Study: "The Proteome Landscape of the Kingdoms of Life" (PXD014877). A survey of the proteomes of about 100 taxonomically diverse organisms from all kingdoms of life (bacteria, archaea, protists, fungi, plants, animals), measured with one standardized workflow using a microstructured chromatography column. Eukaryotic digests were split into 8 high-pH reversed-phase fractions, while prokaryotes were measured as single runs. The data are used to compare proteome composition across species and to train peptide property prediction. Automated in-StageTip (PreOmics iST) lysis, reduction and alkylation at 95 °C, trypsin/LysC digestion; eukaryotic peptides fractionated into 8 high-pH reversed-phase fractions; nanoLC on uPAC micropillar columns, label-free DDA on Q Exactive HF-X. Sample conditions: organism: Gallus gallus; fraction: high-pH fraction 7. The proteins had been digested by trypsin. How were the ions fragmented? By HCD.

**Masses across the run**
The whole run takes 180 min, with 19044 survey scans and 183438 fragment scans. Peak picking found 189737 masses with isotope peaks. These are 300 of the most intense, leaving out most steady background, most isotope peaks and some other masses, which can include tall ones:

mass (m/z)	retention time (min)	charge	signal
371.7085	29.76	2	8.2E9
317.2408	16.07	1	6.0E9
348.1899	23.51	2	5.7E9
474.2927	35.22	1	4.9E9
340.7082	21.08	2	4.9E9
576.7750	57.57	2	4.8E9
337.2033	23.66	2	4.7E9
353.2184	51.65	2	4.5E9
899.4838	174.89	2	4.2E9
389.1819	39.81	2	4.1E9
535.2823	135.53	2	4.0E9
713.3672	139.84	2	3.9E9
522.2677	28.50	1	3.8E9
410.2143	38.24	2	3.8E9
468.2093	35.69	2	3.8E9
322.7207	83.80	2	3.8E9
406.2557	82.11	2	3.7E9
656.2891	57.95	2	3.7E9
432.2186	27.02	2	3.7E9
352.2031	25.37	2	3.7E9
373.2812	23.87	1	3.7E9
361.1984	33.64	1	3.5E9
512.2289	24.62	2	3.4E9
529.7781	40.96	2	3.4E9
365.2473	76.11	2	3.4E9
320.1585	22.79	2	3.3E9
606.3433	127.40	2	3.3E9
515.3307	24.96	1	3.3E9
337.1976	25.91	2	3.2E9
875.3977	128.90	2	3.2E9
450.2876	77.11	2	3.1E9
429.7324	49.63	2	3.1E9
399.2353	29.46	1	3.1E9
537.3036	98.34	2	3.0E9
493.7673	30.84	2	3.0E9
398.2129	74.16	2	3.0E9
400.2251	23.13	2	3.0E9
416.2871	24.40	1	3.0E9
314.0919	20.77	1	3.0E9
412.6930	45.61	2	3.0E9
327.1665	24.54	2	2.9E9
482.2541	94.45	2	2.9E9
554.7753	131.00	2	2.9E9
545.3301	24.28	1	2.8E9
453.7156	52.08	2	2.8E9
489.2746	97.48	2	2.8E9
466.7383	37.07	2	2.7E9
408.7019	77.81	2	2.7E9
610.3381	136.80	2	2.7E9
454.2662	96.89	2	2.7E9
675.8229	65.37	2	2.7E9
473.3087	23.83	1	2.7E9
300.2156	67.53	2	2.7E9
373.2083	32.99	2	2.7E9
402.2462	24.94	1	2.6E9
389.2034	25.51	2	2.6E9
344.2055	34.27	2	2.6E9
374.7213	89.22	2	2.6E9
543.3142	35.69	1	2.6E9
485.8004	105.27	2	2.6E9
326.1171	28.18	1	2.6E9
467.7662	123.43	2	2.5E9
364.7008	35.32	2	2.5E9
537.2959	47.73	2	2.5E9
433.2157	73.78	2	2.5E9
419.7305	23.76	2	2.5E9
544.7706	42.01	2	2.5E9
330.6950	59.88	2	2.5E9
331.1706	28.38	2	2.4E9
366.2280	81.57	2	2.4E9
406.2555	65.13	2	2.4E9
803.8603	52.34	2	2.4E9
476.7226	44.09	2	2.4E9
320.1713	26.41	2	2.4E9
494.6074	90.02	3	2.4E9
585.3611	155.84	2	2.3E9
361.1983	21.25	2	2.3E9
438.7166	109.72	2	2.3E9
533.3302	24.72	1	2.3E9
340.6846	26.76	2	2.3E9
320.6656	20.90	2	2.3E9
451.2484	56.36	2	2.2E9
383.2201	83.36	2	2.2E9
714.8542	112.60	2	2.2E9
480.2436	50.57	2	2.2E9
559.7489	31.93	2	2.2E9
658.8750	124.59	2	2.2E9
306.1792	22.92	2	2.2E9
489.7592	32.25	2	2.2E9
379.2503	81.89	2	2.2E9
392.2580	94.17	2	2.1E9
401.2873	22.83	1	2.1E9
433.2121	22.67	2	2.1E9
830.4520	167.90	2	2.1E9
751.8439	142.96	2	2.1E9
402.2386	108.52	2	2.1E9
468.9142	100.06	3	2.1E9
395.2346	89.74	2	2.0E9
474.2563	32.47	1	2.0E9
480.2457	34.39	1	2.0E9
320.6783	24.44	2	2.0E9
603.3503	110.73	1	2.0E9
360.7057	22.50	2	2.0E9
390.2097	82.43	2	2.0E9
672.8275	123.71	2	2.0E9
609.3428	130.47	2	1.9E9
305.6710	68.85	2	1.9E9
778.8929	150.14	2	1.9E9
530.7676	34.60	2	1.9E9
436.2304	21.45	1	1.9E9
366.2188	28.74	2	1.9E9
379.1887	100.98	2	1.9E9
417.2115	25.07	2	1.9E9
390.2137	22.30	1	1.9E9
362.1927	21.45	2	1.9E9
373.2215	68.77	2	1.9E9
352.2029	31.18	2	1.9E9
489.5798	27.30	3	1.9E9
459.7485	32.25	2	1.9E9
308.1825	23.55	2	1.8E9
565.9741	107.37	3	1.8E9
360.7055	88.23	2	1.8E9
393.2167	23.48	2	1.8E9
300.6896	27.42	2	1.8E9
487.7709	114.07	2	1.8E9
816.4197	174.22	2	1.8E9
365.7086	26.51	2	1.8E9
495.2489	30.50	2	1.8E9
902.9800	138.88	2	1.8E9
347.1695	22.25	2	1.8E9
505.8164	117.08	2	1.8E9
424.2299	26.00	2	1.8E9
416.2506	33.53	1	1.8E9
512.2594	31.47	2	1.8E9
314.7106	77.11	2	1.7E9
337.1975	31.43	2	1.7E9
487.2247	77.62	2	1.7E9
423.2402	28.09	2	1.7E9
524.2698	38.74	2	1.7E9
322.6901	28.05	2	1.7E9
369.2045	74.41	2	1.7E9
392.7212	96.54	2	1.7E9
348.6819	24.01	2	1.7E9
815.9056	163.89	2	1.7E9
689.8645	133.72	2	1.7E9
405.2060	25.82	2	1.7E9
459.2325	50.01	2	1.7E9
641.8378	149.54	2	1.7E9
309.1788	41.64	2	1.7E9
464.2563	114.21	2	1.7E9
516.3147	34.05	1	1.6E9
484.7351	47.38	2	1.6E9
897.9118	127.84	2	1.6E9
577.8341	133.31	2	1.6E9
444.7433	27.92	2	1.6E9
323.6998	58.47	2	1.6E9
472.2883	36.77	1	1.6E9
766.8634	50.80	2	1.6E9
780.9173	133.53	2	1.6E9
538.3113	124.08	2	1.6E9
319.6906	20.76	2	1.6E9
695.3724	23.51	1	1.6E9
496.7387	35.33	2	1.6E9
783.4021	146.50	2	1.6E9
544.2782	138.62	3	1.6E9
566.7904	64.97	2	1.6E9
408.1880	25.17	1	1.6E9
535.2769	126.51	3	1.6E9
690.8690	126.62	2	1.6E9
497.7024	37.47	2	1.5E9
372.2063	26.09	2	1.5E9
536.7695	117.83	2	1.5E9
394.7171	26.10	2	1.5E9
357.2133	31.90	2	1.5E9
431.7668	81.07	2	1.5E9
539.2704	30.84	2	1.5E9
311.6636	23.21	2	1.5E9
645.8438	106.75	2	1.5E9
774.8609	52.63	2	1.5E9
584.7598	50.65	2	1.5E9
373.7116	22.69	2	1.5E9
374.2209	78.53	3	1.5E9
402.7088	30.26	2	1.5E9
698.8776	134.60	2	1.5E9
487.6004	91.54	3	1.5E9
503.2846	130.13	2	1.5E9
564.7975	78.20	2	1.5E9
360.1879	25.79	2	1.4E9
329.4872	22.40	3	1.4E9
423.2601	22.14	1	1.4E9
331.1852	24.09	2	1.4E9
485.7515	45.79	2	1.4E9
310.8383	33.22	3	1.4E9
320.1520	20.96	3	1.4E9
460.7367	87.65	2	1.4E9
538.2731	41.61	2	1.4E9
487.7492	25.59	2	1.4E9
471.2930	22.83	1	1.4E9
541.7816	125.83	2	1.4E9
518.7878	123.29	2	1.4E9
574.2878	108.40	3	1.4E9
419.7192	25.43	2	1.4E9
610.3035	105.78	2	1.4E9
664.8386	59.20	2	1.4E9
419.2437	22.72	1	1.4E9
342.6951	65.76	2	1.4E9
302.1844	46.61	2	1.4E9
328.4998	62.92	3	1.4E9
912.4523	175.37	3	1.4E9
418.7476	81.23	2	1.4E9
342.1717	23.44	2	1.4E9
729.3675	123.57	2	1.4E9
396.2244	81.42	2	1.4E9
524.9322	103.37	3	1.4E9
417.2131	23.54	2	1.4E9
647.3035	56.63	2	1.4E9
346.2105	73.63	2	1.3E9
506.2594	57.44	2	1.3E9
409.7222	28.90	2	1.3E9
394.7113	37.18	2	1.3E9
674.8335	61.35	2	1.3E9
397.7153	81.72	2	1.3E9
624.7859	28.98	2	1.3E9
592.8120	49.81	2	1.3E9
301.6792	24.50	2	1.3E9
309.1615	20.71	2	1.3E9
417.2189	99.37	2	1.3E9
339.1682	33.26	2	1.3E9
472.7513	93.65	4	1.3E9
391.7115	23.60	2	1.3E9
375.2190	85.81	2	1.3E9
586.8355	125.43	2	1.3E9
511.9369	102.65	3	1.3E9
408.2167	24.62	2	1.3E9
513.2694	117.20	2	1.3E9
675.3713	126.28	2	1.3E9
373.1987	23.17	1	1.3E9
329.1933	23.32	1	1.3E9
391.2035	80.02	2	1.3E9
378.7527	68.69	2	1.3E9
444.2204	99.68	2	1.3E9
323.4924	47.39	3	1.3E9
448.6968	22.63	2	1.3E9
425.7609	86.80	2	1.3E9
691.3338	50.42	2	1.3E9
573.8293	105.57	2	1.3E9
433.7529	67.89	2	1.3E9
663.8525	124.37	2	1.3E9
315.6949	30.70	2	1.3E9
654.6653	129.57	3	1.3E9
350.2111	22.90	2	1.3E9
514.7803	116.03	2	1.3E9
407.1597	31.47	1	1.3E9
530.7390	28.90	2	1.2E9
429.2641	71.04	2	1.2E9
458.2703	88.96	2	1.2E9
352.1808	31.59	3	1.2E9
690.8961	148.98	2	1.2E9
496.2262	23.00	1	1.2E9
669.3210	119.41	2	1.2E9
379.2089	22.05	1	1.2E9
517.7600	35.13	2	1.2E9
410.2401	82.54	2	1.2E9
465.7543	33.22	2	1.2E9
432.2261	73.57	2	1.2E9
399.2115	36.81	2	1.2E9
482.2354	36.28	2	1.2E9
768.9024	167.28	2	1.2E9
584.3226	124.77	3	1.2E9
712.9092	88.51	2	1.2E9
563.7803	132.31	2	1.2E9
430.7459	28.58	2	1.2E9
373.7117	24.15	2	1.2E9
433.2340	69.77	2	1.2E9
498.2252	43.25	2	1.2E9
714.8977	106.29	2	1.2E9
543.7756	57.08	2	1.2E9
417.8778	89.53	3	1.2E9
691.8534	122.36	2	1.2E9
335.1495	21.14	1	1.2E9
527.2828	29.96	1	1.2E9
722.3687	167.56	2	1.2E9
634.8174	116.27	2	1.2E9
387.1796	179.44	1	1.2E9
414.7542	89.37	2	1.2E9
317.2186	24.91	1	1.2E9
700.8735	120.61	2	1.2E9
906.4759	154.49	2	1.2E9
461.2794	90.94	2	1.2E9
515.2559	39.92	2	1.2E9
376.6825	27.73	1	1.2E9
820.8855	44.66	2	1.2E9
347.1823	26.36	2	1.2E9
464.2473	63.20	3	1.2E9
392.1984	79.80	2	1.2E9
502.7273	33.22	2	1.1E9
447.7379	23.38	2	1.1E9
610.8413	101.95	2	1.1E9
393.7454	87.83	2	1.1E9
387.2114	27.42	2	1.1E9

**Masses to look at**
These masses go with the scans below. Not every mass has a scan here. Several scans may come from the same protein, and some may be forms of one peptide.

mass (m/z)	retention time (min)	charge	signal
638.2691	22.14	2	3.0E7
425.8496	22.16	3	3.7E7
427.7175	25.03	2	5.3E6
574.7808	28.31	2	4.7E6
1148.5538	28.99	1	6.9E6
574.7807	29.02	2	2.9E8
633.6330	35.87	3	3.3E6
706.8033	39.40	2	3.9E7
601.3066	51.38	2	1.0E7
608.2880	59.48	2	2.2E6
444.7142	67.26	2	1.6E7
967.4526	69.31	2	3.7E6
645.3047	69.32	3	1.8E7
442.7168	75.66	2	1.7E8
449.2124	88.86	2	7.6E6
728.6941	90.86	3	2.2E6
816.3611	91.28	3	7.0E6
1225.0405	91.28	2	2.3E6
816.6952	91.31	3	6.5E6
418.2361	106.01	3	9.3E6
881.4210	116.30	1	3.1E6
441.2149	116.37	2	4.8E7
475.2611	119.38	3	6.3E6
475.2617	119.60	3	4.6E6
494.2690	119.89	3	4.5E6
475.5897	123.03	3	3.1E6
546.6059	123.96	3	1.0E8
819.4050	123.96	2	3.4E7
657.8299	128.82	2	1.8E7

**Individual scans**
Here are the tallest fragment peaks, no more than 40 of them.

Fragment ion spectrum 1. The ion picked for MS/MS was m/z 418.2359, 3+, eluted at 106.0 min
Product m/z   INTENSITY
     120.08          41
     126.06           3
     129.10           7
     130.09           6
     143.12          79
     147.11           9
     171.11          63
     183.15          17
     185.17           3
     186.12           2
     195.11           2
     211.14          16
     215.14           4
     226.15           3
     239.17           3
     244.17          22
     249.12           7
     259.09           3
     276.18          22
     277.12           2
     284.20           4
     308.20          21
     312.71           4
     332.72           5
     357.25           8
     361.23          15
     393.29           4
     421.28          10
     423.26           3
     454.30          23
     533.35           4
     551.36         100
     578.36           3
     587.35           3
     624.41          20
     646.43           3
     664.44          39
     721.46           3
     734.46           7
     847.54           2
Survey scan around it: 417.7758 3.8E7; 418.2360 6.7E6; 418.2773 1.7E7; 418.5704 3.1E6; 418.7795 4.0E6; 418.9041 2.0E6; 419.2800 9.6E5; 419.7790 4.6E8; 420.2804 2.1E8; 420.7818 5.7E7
Match: FEELGVK(+57.02)FVK
Certainty: 0.40
Other contenders: none in contention
Source protein: Lactoylglutathione lyase (GLO1, A0A1L1RZK1), if the peptide is right
Peak labels:
147.11	y1
578.36	y4
734.46	y6
847.54	y7
277.12	b2
129.10	y1-H2O
130.09	y1-NH3
249.12	a2
120.08	Imm-F

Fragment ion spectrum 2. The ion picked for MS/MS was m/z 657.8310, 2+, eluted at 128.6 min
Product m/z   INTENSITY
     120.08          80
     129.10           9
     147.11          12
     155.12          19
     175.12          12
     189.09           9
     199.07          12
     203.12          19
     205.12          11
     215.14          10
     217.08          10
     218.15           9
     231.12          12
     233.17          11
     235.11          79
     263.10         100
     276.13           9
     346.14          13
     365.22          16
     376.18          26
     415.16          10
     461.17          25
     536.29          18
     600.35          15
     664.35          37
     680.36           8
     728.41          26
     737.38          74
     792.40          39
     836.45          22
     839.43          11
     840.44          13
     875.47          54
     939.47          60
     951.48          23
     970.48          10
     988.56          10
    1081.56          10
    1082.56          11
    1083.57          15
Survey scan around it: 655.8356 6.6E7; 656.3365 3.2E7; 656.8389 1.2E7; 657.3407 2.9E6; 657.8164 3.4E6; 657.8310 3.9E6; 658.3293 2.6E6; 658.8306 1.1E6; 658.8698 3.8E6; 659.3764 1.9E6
Match: DFIFQQTM(+15.99)LR
Certainty: 0.90
Other contenders: DFLFQQTM(+15.99)LR [0.05]
Mass alone cannot separate the I and L versions.
Source protein: Lactoylglutathione lyase (GLO1, A0A1L1RZK1)
Peak labels (best match):
175.12	y1
536.29	y4
664.35	y5
792.40	y6
939.47	y7
263.10	b2
376.18	b3
600.35	y5-CH4SO
728.41	y6-CH4SO
875.47	y7-CH4SO
988.56	y8-CH4SO
235.11	a2
276.13	int FQ
120.08	Imm-F
Looks chimeric with: ESFDVGSDIFAK (2+, m/z 657.81): y1 147.11, y2 218.15, y3 365.22, y6 680.36, y7 737.38, y8 836.45, y9 951.48

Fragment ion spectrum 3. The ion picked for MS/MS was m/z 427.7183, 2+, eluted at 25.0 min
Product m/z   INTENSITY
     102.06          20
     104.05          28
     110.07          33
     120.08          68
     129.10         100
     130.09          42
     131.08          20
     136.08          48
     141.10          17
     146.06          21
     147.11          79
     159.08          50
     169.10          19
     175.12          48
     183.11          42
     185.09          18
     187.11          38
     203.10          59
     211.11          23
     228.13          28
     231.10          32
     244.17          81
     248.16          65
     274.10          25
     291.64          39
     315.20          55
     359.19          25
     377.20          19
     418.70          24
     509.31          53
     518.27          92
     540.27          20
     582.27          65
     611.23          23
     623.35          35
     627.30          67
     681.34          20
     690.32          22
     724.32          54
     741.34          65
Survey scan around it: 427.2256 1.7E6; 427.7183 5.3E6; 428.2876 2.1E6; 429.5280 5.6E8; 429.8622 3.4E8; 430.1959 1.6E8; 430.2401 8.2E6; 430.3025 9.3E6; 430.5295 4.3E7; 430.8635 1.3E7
Match: LNSYETK
Certainty: 0.98
Other contenders: none in contention
Source protein: Calmodulin regulated spectrin associated protein 1 (CAMSAP1, A0A8V1AEP4)
Peak labels:
147.11	y1
248.16	y2
377.20	y3
540.27	y4
627.30	y5
741.34	y6
228.13	b2
129.10	y1-H2O
130.09	y1-NH3
359.19	y3-H2O
724.32	y6-NH3
211.11	b2-NH3
102.06	Imm-E
136.08	Imm-Y

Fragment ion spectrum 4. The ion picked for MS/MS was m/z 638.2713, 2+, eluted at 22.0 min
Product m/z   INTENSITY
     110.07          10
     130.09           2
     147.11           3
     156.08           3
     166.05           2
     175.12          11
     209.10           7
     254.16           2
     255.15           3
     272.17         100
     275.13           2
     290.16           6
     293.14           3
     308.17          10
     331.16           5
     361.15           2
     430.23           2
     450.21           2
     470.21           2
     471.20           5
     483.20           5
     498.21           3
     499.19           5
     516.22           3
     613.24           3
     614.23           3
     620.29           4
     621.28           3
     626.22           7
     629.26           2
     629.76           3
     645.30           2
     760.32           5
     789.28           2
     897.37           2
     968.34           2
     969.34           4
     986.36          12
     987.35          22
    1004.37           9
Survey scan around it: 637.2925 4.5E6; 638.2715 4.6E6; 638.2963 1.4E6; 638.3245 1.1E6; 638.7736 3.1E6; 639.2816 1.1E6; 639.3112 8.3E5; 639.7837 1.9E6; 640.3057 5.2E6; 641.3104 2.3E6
Match: QSYHN(+0.98)GNSDPR
Certainty: 0.98
Other contenders: none in contention
Source protein: Lactoylglutathione lyase (GLO1, A0A1L1RZK1)
Peak labels:
175.12	y1
272.17	y2
645.30	y6
760.32	y7
897.37	y8
516.22	b4
1004.37	b9
254.16	y2-H2O
255.15	y2-NH3
361.15	b3-H2O
498.21	b4-H2O
499.19	b4-NH3
613.24	b5-H2O
614.23	b5-NH3
986.36	b9-H2O
987.35	b9-NH3
629.26	precursor-H2O^2
629.76	precursor-NH3^2
110.07	Imm-H

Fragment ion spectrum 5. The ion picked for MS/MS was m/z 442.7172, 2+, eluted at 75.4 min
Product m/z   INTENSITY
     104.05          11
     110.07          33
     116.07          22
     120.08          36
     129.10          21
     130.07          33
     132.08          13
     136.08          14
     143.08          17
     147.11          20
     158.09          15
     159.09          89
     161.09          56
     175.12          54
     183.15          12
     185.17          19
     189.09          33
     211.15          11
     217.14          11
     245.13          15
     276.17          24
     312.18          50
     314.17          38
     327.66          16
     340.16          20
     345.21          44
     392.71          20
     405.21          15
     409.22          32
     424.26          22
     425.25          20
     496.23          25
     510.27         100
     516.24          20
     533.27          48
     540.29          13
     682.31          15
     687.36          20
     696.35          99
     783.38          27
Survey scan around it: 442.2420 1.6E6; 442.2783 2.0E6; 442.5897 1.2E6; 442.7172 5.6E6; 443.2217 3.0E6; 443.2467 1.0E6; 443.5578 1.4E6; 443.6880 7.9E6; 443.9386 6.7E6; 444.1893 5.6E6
Match: TSWTFSR
Certainty: 0.90
Other contenders: none in contention
Source protein: Lactoylglutathione lyase (GLO1, A0A1L1RZK1)
Peak labels:
175.12	y1
409.22	y3
510.27	y4
696.35	y5
783.38	y6
189.09	b2
158.09	y1-NH3
245.13	y2-NH3
340.16	y5-NH3^2
161.09	a2
120.08	Imm-F
159.09	Imm-W

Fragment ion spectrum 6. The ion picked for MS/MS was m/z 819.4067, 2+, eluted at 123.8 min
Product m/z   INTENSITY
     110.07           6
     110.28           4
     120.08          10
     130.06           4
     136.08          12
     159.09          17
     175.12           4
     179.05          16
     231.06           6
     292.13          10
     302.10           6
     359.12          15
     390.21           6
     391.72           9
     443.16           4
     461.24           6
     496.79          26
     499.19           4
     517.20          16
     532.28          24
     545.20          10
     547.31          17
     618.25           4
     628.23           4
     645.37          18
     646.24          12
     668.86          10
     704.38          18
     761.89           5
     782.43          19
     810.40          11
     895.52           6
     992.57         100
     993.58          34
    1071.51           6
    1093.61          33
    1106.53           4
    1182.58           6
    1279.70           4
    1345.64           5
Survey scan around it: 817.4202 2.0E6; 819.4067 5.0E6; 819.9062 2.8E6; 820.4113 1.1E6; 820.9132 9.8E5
Match: DDAGWTPLHIAASAGR
Certainty: 0.99
Other contenders: none in contention
Source protein: 26S proteasome non-ATPase regulatory subunit 10 (PSMD10, F1P1R3)
Peak labels:
175.12	y1
390.21	y4
461.24	y5
532.28	y6
645.37	y7
782.43	y8
391.72	y8^2
895.52	y9
992.57	y10
496.79	y10^2
1093.61	y11
547.31	y11^2
1279.70	y12
668.86	y13^2
704.38	y14^2
761.89	y15^2
231.06	b2
302.10	b3
359.12	b4
545.20	b5
646.24	b6
1106.53	b10
628.23	b6-H2O
517.20	a5
618.25	a6
810.40	precursor-H2O^2
110.07	Imm-H
159.09	Imm-W

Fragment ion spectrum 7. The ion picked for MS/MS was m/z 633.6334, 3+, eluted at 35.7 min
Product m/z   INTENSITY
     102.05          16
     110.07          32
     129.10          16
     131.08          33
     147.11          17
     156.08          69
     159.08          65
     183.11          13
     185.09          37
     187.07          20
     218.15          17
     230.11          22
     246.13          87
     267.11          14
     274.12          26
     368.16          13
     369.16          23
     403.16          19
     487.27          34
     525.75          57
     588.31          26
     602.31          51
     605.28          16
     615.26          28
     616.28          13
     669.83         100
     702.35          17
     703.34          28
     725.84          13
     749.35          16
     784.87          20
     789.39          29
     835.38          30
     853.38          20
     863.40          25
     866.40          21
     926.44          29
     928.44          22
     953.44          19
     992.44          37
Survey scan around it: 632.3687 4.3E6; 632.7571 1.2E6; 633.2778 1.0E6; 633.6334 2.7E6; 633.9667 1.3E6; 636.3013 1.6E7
Match: SAATTEPESVHSGGTPSQR
Certainty: 0.99
Other contenders: none in contention
Source protein: Calmodulin regulated spectrin associated protein 1 (CAMSAP1, A0A8V1AEP4)
Peak labels:
487.27	y4
588.31	y5
702.35	y7
789.39	y8
926.44	y9
669.83	y13^2
784.87	y15^2
159.08	b2
230.11	b3
131.08	a2
102.05	Imm-E
110.07	Imm-H

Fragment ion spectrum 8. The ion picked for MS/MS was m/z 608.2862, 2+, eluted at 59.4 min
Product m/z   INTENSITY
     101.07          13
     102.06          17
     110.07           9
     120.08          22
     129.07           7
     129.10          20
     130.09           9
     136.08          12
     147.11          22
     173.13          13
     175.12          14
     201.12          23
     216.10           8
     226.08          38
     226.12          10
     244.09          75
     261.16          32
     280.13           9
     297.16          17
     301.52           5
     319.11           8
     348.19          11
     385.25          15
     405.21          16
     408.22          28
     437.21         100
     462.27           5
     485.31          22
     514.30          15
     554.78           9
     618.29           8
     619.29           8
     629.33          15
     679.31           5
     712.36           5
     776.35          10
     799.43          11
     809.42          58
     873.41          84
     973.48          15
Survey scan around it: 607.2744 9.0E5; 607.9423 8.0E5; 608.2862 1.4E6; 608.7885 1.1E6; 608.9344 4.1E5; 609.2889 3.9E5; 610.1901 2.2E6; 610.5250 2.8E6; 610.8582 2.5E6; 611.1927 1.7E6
Match: ENVPM(+15.99)DEPLR
Certainty: 0.99
Other contenders: none in contention
Source protein: Calmodulin regulated spectrin associated protein 1 (CAMSAP1, A0A8V1AEP4)
Peak labels:
175.12	y1
385.25	y3
514.30	y4
629.33	y5
776.35	y6
873.41	y7
437.21	y7^2
244.09	b2
809.42	y7-CH4SO
405.21	y7-CH4SO^2
226.08	b2-H2O
102.06	a1
216.10	a2

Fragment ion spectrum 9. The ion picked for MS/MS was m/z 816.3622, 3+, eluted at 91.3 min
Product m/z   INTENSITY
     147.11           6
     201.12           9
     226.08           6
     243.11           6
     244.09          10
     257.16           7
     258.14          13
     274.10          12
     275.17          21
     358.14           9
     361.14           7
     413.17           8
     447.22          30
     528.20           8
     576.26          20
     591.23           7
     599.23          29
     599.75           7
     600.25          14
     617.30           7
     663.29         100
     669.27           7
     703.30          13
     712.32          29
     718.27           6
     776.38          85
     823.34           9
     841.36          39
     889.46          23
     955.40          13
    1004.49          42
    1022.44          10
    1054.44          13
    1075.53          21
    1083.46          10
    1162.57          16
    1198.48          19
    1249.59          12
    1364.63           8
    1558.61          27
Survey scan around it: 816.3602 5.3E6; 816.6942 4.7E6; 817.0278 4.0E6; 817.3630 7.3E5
Match: APDEGELENQDSSADIISEGDQK
Certainty: 0.98
Other contenders: none in contention
Source protein: Calmodulin regulated spectrin associated protein 1 (CAMSAP1, A0A8V1AEP4)
Peak labels:
147.11	y1
275.17	y2
447.22	y4
576.26	y5
663.29	y6
776.38	y7
889.46	y8
1004.49	y9
1075.53	y10
1162.57	y11
1249.59	y12
1364.63	y13
413.17	b4
599.23	b6
712.32	b7
841.36	b8
955.40	b9
1083.46	b10
1198.48	b11
1558.61	b15
257.16	y2-H2O
258.14	y2-NH3
823.34	b8-H2O
201.12	int IS
226.08	int EN-H2O
243.11	int NQ
244.09	int EN
274.10	int SAD
358.14	int NQD
361.14	int DSSA

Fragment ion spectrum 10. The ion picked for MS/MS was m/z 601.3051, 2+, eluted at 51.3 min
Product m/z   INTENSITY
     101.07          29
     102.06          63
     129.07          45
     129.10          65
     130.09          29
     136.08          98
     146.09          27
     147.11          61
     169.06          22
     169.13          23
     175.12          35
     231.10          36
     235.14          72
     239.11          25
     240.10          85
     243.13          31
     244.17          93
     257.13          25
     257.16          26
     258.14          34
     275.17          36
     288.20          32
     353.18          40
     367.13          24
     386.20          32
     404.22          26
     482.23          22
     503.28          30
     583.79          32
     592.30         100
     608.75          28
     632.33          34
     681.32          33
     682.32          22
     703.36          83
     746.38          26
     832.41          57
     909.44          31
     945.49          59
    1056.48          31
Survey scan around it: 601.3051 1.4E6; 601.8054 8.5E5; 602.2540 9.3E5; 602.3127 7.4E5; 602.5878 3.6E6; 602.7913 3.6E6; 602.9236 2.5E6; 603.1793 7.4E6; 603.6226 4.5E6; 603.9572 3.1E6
Match: QQLEAEVEQK
Certainty: 0.99
Other contenders: none in contention
Source protein: Calmodulin regulated spectrin associated protein 1 (CAMSAP1, A0A8V1AEP4)
Peak labels:
147.11	y1
275.17	y2
404.22	y3
503.28	y4
632.33	y5
703.36	y6
832.41	y7
945.49	y8
257.13	b2
129.10	y1-H2O
130.09	y1-NH3
257.16	y2-H2O
258.14	y2-NH3
386.20	y3-H2O
239.11	b2-H2O
240.10	b2-NH3
353.18	b3-NH3
482.23	b4-NH3
681.32	b6-H2O
909.44	b8-H2O
101.07	a1
592.30	precursor-H2O^2
243.13	int LE
102.06	Imm-E

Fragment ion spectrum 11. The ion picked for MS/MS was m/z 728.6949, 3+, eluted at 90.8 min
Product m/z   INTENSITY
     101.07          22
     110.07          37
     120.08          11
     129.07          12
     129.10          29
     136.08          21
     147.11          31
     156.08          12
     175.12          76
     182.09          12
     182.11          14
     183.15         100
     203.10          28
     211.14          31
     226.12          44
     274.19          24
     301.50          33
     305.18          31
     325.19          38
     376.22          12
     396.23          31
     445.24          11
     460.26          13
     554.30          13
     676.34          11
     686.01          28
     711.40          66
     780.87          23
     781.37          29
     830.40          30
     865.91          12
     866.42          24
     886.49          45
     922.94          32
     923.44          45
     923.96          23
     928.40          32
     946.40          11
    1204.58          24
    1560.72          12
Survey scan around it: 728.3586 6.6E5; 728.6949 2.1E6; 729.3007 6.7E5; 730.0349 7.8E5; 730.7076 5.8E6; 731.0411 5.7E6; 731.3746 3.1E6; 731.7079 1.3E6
Match: GAPINAVNQNGC(+57.02)TPLHYAASK picked at isotope +1
Certainty: 0.98
Other contenders: none in contention
Source protein: 26S proteasome non-ATPase regulatory subunit 10 (PSMD10, F1P1R3)
Peak labels:
147.11	y1
305.18	y3
376.22	y4
676.34	y6
886.49	y8
1204.58	y11
1560.72	y14
780.87	y14^2
830.40	y15^2
865.91	y16^2
922.94	y17^2
129.07	b2
226.12	b3
129.10	y1-H2O
101.07	a2
325.19	int PIN
396.23	int APIN
110.07	Imm-H
136.08	Imm-Y
781.37	y14^2 M+1
866.42	y16^2 M+1
923.44	y17^2 M+1

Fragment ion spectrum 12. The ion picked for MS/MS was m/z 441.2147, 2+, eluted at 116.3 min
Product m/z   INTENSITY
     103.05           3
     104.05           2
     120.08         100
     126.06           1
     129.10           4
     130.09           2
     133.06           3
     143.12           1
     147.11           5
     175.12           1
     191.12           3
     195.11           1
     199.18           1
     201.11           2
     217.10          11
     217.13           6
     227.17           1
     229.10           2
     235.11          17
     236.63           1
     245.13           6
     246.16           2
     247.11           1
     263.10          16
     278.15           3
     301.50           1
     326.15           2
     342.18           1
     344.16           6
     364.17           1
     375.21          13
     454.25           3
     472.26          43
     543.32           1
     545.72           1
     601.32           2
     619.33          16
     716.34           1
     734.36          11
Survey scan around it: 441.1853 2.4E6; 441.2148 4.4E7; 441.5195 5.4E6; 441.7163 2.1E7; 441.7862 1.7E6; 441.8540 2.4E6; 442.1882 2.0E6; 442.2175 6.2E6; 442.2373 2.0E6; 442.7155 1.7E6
Match: FDFPPMK
Certainty: 0.99
Other contenders: none in contention
Source protein: Lactoylglutathione lyase (GLO1, A0A1L1RZK1)
Peak labels:
147.11	y1
278.15	y2
375.21	y3
472.26	y4
236.63	y4^2
619.33	y5
734.36	y6
263.10	b2
129.10	y1-H2O
130.09	y1-NH3
454.25	y4-H2O
716.34	y6-H2O
235.11	a2
195.11	int PP
201.11	int PM-CO
217.13	int FP-CO
229.10	int PM
245.13	int FP
326.15	int PPM
342.18	int FPP
104.05	Imm-M
120.08	Imm-F

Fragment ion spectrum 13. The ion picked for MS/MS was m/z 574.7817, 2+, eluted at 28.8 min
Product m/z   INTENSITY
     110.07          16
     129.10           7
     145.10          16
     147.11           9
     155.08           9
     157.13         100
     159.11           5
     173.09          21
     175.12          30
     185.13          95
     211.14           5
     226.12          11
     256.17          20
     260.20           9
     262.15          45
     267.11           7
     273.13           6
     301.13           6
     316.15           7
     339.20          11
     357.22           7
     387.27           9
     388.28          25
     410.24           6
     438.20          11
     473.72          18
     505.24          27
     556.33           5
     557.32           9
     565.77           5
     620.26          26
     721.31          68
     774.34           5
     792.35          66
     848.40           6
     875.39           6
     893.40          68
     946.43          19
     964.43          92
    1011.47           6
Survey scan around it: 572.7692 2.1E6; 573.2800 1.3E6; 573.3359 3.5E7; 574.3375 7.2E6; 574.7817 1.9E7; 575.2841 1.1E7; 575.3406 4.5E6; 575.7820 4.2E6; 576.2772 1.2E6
Match: ALATATDQDSR
Certainty: 0.99
Other contenders: none in contention
Source protein: 26S proteasome non-ATPase regulatory subunit 10 (PSMD10, F1P1R3)
Peak labels:
175.12	y1
262.15	y2
505.24	y4
620.26	y5
721.31	y6
792.35	y7
893.40	y8
964.43	y9
185.13	b2
256.17	b3
357.22	b4
774.34	y7-H2O
875.39	y8-H2O
438.20	y8-H2O^2
946.43	y9-H2O
473.72	y9-H2O^2
339.20	b4-H2O
410.24	b5-H2O
157.13	a2
145.10	int AT-CO
155.08	int AT-H2O
173.09	int AT

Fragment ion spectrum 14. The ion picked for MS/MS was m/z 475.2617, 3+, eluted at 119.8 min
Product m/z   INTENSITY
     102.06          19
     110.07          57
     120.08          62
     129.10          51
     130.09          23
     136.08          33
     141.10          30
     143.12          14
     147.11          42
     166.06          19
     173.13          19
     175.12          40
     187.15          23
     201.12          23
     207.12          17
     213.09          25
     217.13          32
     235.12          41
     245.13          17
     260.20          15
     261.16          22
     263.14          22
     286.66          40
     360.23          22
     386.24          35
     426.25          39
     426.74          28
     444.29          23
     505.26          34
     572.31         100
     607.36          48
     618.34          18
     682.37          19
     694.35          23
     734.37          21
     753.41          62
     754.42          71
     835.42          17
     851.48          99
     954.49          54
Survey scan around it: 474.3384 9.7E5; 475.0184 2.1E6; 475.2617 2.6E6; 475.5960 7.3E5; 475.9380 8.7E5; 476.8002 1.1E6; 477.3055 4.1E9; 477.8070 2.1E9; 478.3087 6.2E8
Match: GFGHIGIAVPDVNK
Certainty: 0.90
Other contenders: none in contention
Source protein: Lactoylglutathione lyase (GLO1, A0A1L1RZK1)
Peak labels:
147.11	y1
261.16	y2
360.23	y3
572.31	y5
286.66	y5^2
682.37	b7
753.41	b8
426.74	b9^2
129.10	y1-H2O
130.09	y1-NH3
110.07	Imm-H
120.08	Imm-F

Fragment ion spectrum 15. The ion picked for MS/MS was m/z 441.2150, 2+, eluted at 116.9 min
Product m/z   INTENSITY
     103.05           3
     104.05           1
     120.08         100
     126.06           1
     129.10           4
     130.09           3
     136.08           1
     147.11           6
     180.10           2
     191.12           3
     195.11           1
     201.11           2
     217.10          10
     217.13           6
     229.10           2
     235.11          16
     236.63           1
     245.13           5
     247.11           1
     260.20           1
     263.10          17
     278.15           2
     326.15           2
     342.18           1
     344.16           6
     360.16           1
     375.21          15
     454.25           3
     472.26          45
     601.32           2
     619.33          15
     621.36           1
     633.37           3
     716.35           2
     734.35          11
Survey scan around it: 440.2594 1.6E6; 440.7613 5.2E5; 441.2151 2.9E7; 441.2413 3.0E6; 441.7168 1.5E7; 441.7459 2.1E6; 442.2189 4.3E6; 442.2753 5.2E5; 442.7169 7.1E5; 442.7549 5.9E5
The same precursor as scan 12. The peaks in common include that scan's b2, y1, y2, y3, y4, y4^2, y5 and y6.
Match: FDFPPMK
Certainty: 0.99
Other contenders: none in contention
Source protein: Lactoylglutathione lyase (GLO1, A0A1L1RZK1)
Peak labels:
147.11	y1
278.15	y2
375.21	y3
472.26	y4
236.63	y4^2
619.33	y5
734.35	y6
263.10	b2
129.10	y1-H2O
130.09	y1-NH3
454.25	y4-H2O
716.35	y6-H2O
235.11	a2
195.11	int PP
201.11	int PM-CO
217.13	int FP-CO
229.10	int PM
245.13	int FP
326.15	int PPM
342.18	int FPP
360.16	int DFP
104.05	Imm-M
120.08	Imm-F

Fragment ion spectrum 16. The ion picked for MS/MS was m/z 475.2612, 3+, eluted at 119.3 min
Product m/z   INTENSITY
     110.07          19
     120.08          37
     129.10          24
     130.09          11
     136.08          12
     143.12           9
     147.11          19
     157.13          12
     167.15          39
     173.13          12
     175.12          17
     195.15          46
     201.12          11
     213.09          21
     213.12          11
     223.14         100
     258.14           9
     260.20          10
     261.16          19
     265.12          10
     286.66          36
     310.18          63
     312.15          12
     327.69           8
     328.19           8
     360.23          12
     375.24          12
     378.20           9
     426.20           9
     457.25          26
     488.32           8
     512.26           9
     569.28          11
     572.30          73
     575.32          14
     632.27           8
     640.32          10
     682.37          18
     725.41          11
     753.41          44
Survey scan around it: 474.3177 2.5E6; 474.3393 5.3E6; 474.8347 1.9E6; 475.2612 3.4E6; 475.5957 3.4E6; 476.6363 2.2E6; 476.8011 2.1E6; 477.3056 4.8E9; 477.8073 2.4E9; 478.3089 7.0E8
The same precursor as scan 14. Shared peaks include scan 14's b7, b8, y1, y2, y5 and y5^2.
Match: GFGHIGIAVPDVNK
Certainty: 0.99
Other contenders: none in contention
Source protein: Lactoylglutathione lyase (GLO1, A0A1L1RZK1)
Peak labels:
147.11	y1
261.16	y2
572.30	y5
286.66	y5^2
512.26	b5
569.28	b6
682.37	b7
753.41	b8
129.10	y1-H2O
130.09	y1-NH3
457.25	y4-H2O
725.41	a8
312.15	int VPD
426.20	int PDVN
110.07	Imm-H
120.08	Imm-F

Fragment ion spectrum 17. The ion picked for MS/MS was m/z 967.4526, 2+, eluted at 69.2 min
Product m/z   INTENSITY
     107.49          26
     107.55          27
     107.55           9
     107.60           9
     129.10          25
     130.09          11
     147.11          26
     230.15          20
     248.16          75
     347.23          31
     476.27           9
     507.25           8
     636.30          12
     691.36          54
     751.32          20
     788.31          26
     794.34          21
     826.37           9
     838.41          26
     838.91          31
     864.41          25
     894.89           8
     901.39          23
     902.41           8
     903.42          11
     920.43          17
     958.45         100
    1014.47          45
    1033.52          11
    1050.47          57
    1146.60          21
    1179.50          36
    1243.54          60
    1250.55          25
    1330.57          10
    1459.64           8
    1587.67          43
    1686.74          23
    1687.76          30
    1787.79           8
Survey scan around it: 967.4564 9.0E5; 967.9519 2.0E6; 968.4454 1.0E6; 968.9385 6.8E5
Match: EEEREDIINDSQEVTK
Certainty: 0.99
Other contenders: none in contention
Source protein: Calmodulin regulated spectrin associated protein 1 (CAMSAP1, A0A8V1AEP4)
Peak labels:
147.11	y1
248.16	y2
347.23	y3
476.27	y4
691.36	y6
920.43	y8
1033.52	y9
1146.60	y10
838.41	y14^2
788.31	b6
901.39	b7
1014.47	b8
1243.54	b10
1330.57	b11
1587.67	b13
794.34	b13^2
1686.74	b14
1787.79	b15
129.10	y1-H2O
130.09	y1-NH3
230.15	y2-H2O
958.45	precursor-H2O^2
838.91	y14^2 M+1

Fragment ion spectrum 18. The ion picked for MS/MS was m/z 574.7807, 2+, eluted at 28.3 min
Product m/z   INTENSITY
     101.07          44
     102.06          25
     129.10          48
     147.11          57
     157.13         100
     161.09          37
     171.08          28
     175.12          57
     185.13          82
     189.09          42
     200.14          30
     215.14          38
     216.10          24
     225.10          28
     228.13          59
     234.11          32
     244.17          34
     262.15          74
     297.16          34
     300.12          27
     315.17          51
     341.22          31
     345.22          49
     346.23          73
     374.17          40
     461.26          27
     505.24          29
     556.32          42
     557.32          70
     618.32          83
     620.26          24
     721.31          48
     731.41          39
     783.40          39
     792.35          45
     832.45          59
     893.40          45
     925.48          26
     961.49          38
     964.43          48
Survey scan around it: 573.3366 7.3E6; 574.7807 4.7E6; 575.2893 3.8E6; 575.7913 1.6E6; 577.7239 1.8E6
The same precursor as scan 13. The peaks in common include scan 13's y1, y2, y4, y5, y6, y7, y8 and y9.
Match: ALATATDQDSR
Certainty: 0.99
Other contenders: none in contention
Source protein: 26S proteasome non-ATPase regulatory subunit 10 (PSMD10, F1P1R3)
Peak labels:
175.12	y1
262.15	y2
505.24	y4
620.26	y5
721.31	y6
792.35	y7
893.40	y8
964.43	y9
185.13	b2
157.13	a2
101.07	Imm-Q
Looks chimeric with: TSETLSQAGQK (2+, m/z 575.29): y1 147.11, b2 189.09, y6 618.32, y7 731.41, y8 832.45, y9 961.49

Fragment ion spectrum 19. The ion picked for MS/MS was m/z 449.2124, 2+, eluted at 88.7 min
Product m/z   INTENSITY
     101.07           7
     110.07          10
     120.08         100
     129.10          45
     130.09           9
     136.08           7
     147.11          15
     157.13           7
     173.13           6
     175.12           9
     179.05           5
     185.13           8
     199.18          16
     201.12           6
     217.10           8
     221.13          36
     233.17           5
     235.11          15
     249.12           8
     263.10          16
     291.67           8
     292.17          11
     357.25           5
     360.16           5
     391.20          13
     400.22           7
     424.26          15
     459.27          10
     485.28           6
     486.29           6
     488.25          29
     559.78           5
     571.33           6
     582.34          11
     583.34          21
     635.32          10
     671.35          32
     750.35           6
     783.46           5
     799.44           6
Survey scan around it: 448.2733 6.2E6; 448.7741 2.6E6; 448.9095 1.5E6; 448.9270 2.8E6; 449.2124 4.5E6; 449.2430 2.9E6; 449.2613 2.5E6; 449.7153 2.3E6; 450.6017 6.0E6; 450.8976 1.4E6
Relative to scan 15, the neutral mass is about 15.99 Da heavier. The peaks in common include that scan's b2 and y1. Moved by the same mass: that scan's y3 to 391.20, y4 to 488.25, y5 to 635.32, y6 to 750.35.
Match: FDFPPM(+15.99)K
Certainty: 0.99
Other contenders: none in contention
Source protein: Lactoylglutathione lyase (GLO1, A0A1L1RZK1)
Peak labels:
147.11	y1
391.20	y3
488.25	y4
635.32	y5
750.35	y6
263.10	b2
129.10	y1-H2O
130.09	y1-NH3
424.26	y4-CH4SO
571.33	y5-CH4SO
235.11	a2
360.16	int DFP
120.08	Imm-F

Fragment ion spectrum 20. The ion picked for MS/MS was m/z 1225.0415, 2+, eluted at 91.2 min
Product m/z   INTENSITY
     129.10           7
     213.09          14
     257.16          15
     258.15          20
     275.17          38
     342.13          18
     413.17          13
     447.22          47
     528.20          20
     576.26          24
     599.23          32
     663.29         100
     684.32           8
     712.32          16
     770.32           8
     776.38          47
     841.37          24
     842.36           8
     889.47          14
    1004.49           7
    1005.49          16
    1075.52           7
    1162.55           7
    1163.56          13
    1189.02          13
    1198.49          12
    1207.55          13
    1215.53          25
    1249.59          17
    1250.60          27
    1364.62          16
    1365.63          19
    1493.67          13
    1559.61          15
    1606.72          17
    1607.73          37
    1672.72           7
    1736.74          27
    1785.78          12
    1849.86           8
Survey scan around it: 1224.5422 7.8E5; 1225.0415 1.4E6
Match: APDEGELENQDSSADIISEGDQK picked at isotope +2
Certainty: 0.90
Other contenders: none in contention
Source protein: Calmodulin regulated spectrin associated protein 1 (CAMSAP1, A0A8V1AEP4)
Peak labels:
275.17	y2
447.22	y4
576.26	y5
663.29	y6
776.38	y7
889.47	y8
1004.49	y9
1075.52	y10
1162.55	y11
1249.59	y12
1364.62	y13
1606.72	y15
413.17	b4
599.23	b6
712.32	b7
841.37	b8
1198.49	b11
129.10	y1-H2O
257.16	y2-H2O
258.15	y2-NH3
684.32	a7
1215.53	precursor-NH3^2
213.09	int PD
342.13	int PDE
528.20	int PDEGE
1005.49	y9 M+1
1250.60	y12 M+1
1365.63	y13 M+1
1607.73	y15 M+1

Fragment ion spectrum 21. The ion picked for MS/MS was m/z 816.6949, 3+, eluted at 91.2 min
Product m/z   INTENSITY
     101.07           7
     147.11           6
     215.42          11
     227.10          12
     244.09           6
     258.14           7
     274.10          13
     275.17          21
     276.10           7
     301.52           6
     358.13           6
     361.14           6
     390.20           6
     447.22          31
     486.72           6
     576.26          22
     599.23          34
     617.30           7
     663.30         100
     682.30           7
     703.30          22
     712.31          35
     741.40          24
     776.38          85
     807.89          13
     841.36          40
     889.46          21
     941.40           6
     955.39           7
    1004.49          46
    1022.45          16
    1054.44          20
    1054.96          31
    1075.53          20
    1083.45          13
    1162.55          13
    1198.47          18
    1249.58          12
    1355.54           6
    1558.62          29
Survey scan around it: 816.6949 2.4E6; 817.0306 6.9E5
Match: APDEGELENQDSSADIISEGDQK picked at isotope +1
Certainty: 0.99
Other contenders: none in contention
Source protein: Calmodulin regulated spectrin associated protein 1 (CAMSAP1, A0A8V1AEP4)
Peak labels:
147.11	y1
275.17	y2
390.20	y3
447.22	y4
576.26	y5
663.30	y6
776.38	y7
889.46	y8
1004.49	y9
1075.53	y10
1162.55	y11
1249.58	y12
599.23	b6
712.31	b7
841.36	b8
955.39	b9
1083.45	b10
1198.47	b11
1558.62	b15
258.14	y2-NH3
1355.54	b13-NH3
244.09	int EN
274.10	int SAD
358.13	int NQD
361.14	int DSSA
101.07	Imm-Q

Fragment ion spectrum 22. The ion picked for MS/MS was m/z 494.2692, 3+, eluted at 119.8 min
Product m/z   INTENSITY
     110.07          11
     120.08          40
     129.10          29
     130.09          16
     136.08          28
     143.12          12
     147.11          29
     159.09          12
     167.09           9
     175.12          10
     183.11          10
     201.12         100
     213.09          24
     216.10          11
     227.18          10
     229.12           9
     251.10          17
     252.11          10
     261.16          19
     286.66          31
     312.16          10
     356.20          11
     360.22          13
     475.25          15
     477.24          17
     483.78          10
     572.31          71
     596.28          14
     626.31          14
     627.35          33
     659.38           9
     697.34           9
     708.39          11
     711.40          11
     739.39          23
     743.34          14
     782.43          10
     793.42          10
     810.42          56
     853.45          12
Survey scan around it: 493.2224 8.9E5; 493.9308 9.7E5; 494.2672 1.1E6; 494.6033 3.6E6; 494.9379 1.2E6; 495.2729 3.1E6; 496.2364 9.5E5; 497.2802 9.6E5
Match: GFGH(+57.02)IGIAVPDVNK
Certainty: 0.45
Other contenders: (+57.02)-GFGHIGIAVPDVNK [0.25]
Localization is not certain.
Source protein: Lactoylglutathione lyase (GLO1, A0A1L1RZK1), if the peptide is right
Peak labels (best match):
147.11	y1
261.16	y2
360.22	y3
475.25	y4
572.31	y5
286.66	y5^2
626.31	b6
739.39	b7
810.42	b8
129.10	y1-H2O
130.09	y1-NH3
782.43	a8
213.09	int PD
252.11	int GH(+57.02)
312.16	int VPD
110.07	Imm-H
120.08	Imm-F

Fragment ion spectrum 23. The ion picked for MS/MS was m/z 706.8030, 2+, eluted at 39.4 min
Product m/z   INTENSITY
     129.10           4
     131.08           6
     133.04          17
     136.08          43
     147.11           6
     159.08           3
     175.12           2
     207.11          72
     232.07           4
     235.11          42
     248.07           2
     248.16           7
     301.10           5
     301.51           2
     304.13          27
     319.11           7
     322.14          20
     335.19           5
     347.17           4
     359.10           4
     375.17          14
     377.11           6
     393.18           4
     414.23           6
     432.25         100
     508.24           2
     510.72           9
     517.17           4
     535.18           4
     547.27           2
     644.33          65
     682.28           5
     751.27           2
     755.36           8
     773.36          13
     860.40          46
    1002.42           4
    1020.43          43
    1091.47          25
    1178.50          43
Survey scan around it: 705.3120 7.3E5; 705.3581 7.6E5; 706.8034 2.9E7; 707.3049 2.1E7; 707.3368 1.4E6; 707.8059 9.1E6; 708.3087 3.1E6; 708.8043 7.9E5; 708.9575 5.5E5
Match: AYSAC(+57.02)SEPDPSTK
Certainty: 0.99
Other contenders: none in contention
Source protein: Lactoylglutathione lyase (GLO1, A0A1L1RZK1)
Peak labels:
147.11	y1
248.16	y2
335.19	y3
432.25	y4
547.27	y5
644.33	y6
773.36	y7
860.40	y8
1020.43	y9
510.72	y9^2
1091.47	y10
1178.50	y11
235.11	b2
322.14	b3
393.18	b4
129.10	y1-H2O
414.23	y4-H2O
755.36	y7-H2O
1002.42	y9-H2O
304.13	b3-H2O
375.17	b4-H2O
751.27	b7-H2O
207.11	a2
131.08	int SA-CO
159.08	int SA
232.07	int AC(+57.02)
248.07	int C(+57.02)S
301.10	int SAC(+57.02)-H2O
319.11	int SAC(+57.02)
359.10	int C(+57.02)SE-H2O
377.11	int C(+57.02)SE
133.04	Imm-C(cam)
136.08	Imm-Y

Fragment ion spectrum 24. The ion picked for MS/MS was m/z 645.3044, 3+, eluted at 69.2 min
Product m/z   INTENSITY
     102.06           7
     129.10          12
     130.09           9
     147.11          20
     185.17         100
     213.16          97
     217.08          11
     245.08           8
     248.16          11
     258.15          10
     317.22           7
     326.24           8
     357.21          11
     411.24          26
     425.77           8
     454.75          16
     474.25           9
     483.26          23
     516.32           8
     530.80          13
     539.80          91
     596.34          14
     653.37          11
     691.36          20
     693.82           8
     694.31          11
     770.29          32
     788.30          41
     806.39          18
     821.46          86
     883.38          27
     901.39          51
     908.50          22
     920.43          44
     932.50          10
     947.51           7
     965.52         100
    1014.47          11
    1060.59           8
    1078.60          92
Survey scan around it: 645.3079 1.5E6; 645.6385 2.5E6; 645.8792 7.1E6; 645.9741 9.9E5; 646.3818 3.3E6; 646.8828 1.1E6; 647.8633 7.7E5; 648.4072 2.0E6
Same neutral mass as scan 17, in a different charge state and at about the same time. Recurring here: that scan's b6, b7, b8, y1, y2, y6 and y8.
Match: EEEREDIINDSQEVTK
Certainty: 0.90
Other contenders: none in contention
Source protein: Calmodulin regulated spectrin associated protein 1 (CAMSAP1, A0A8V1AEP4)
Peak labels:
147.11	y1
248.16	y2
691.36	y6
806.39	y7
920.43	y8
788.30	b6
901.39	b7
1014.47	b8
129.10	y1-H2O
130.09	y1-NH3
770.29	b6-H2O
883.38	b7-H2O
102.06	a1
Looks chimeric with: VIIGSPAHQAGLK (2+, m/z 645.88): b2 213.16, y3 317.22, b3 326.24, y5 516.32, y6 653.37, y8 821.46, y9 908.50, y10 965.52, y11 1078.60

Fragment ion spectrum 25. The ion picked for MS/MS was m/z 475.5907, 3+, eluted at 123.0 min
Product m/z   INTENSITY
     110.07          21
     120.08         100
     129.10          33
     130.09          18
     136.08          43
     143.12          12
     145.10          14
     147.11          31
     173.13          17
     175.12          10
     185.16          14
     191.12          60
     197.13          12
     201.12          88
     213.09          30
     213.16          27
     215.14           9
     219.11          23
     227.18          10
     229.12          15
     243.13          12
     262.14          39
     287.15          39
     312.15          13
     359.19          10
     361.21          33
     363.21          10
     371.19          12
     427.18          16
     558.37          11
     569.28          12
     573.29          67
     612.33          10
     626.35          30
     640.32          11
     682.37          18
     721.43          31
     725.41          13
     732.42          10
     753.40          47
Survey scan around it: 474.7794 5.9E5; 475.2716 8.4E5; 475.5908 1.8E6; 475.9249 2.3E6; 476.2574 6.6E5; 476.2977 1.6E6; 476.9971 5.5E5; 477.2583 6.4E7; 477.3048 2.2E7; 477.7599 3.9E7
Relative to scan 14, this peptide measures about 0.99 Da heavier. Recurring here: scan 14's b7, b8 and y1. Moved by the same mass, divided by the ion's charge: scan 14's y2 to 262.14, y3 to 361.21, y5 to 573.29, y5^2 to 287.15.
Match: GFGHIGIAVPDVN(+0.98)K
Certainty: 0.99
Other contenders: none in contention
Source protein: Lactoylglutathione lyase (GLO1, A0A1L1RZK1)
Peak labels:
147.11	y1
262.14	y2
361.21	y3
573.29	y5
287.15	y5^2
569.28	b6
682.37	b7
753.40	b8
129.10	y1-H2O
130.09	y1-NH3
725.41	a8
197.13	int VP
213.09	int PD
312.15	int VPD
427.18	int PDVN(+0.98)
110.07	Imm-H
120.08	Imm-F

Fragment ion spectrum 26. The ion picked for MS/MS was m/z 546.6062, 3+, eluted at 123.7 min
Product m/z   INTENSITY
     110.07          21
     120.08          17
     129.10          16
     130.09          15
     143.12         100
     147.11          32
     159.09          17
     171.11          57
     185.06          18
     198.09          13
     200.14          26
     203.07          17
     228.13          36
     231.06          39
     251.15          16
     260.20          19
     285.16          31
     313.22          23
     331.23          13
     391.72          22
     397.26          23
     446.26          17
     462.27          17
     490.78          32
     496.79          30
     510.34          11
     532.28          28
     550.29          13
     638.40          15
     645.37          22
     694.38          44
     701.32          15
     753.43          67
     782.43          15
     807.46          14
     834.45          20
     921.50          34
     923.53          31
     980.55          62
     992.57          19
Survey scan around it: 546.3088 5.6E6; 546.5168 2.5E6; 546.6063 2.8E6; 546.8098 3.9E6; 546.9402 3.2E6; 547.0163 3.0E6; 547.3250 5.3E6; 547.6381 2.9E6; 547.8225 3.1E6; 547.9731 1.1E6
The same neutral mass as scan 6, in a different charge state and at about the same time. The peaks in common include that scan's b2, y6, y7, y8, y8^2, y10 and y10^2.
Match: DDAGWTPLHIAASAGR
Certainty: 0.90
Other contenders: none in contention
Source protein: 26S proteasome non-ATPase regulatory subunit 10 (PSMD10, F1P1R3)
Peak labels:
532.28	y6
645.37	y7
782.43	y8
391.72	y8^2
992.57	y10
496.79	y10^2
231.06	b2
203.07	a2
110.07	Imm-H
159.09	Imm-W

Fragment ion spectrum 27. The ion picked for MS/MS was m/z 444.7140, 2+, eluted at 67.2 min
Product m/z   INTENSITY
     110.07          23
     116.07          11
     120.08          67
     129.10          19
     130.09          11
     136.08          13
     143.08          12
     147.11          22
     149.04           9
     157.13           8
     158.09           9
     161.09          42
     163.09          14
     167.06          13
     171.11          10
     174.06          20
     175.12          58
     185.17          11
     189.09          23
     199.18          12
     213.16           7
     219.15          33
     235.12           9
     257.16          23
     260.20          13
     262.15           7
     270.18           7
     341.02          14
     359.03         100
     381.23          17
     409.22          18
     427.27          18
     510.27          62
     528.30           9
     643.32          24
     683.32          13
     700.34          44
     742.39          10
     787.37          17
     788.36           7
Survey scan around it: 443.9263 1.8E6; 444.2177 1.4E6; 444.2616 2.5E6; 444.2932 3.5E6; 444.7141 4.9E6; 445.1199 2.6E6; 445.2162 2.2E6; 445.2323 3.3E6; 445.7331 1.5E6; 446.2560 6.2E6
Compared with scan 5, this peptide measures about 3.99 Da heavier. The peaks in common include that scan's b2, y1, y3 and y4. Shifted by that mass: scan 5's y5 to 700.34, y6 to 787.37.
Match: TSW(+3.99)TFSR
Certainty: 0.90
Other contenders: none in contention
Source protein: Lactoylglutathione lyase (GLO1, A0A1L1RZK1)
Peak labels:
175.12	y1
262.15	y2
409.22	y3
510.27	y4
700.34	y5
787.37	y6
189.09	b2
158.09	y1-NH3
683.32	y5-NH3
161.09	a2
120.08	Imm-F

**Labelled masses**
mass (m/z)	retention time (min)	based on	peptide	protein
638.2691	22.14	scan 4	QSYHN(+0.98)GNSDPR	GLO1
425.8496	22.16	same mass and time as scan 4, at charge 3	QSYHN(+0.98)GNSDPR	GLO1
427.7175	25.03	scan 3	LNSYETK	CAMSAP1
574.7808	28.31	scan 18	ALATATDQDSR	PSMD10
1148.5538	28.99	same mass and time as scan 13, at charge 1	ALATATDQDSR	PSMD10
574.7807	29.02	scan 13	ALATATDQDSR	PSMD10
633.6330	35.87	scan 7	SAATTEPESVHSGGTPSQR	CAMSAP1
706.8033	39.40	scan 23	AYSAC(+57.02)SEPDPSTK	GLO1
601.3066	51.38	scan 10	QQLEAEVEQK	CAMSAP1
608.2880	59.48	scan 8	ENVPM(+15.99)DEPLR	CAMSAP1
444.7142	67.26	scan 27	TSW(+3.99)TFSR	GLO1
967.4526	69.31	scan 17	EEEREDIINDSQEVTK	CAMSAP1
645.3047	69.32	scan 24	EEEREDIINDSQEVTK	CAMSAP1
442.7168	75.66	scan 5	TSWTFSR	GLO1
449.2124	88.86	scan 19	FDFPPM(+15.99)K	GLO1
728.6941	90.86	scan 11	GAPINAVNQNGC(+57.02)TPLHYAASK picked at isotope +1	PSMD10
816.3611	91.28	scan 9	APDEGELENQDSSADIISEGDQK	CAMSAP1
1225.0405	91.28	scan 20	APDEGELENQDSSADIISEGDQK picked at isotope +2	CAMSAP1
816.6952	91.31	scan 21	APDEGELENQDSSADIISEGDQK picked at isotope +1	CAMSAP1
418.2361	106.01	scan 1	FEELGVK(+57.02)FVK (only a guess)	GLO1, if the peptide is right
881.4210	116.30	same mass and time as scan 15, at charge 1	FDFPPMK	GLO1
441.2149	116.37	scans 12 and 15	FDFPPMK	GLO1
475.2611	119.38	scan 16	GFGHIGIAVPDVNK	GLO1
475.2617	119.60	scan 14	GFGHIGIAVPDVNK	GLO1
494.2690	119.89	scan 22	GFGH(+57.02)IGIAVPDVNK (only a guess)	GLO1, if the peptide is right
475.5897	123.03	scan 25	GFGHIGIAVPDVN(+0.98)K	GLO1
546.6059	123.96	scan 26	DDAGWTPLHIAASAGR	PSMD10
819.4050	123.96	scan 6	DDAGWTPLHIAASAGR	PSMD10
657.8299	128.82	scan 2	DFIFQQTM(+15.99)LR	GLO1

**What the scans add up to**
- Scans 2, 4, 5, 12, 14, 15, 16, 19, 23, 25 and 27: 6 peptides of Lactoylglutathione lyase (GLO1, A0A1L1RZK1). These scans cover residues 12-34, 57-63, 85-91 and 109-133 of its 180 residues. Scans 1 and 22 may belong here too.
- Scans 3, 7, 8, 9, 10, 17, 20, 21 and 24: 6 peptides of Calmodulin regulated spectrin associated protein 1 (CAMSAP1, A0A8V1AEP4). These scans cover residues 851-857, 990-1005, 1247-1256, 1271-1293, 1333-1342 and 1433-1451 of its 1629 residues.
- Scans 6, 11, 13, 18 and 26: 3 peptides of 26S proteasome non-ATPase regulatory subunit 10 (PSMD10, F1P1R3). These scans cover residues 31-41, 70-85 and 96-116 of its 226 residues.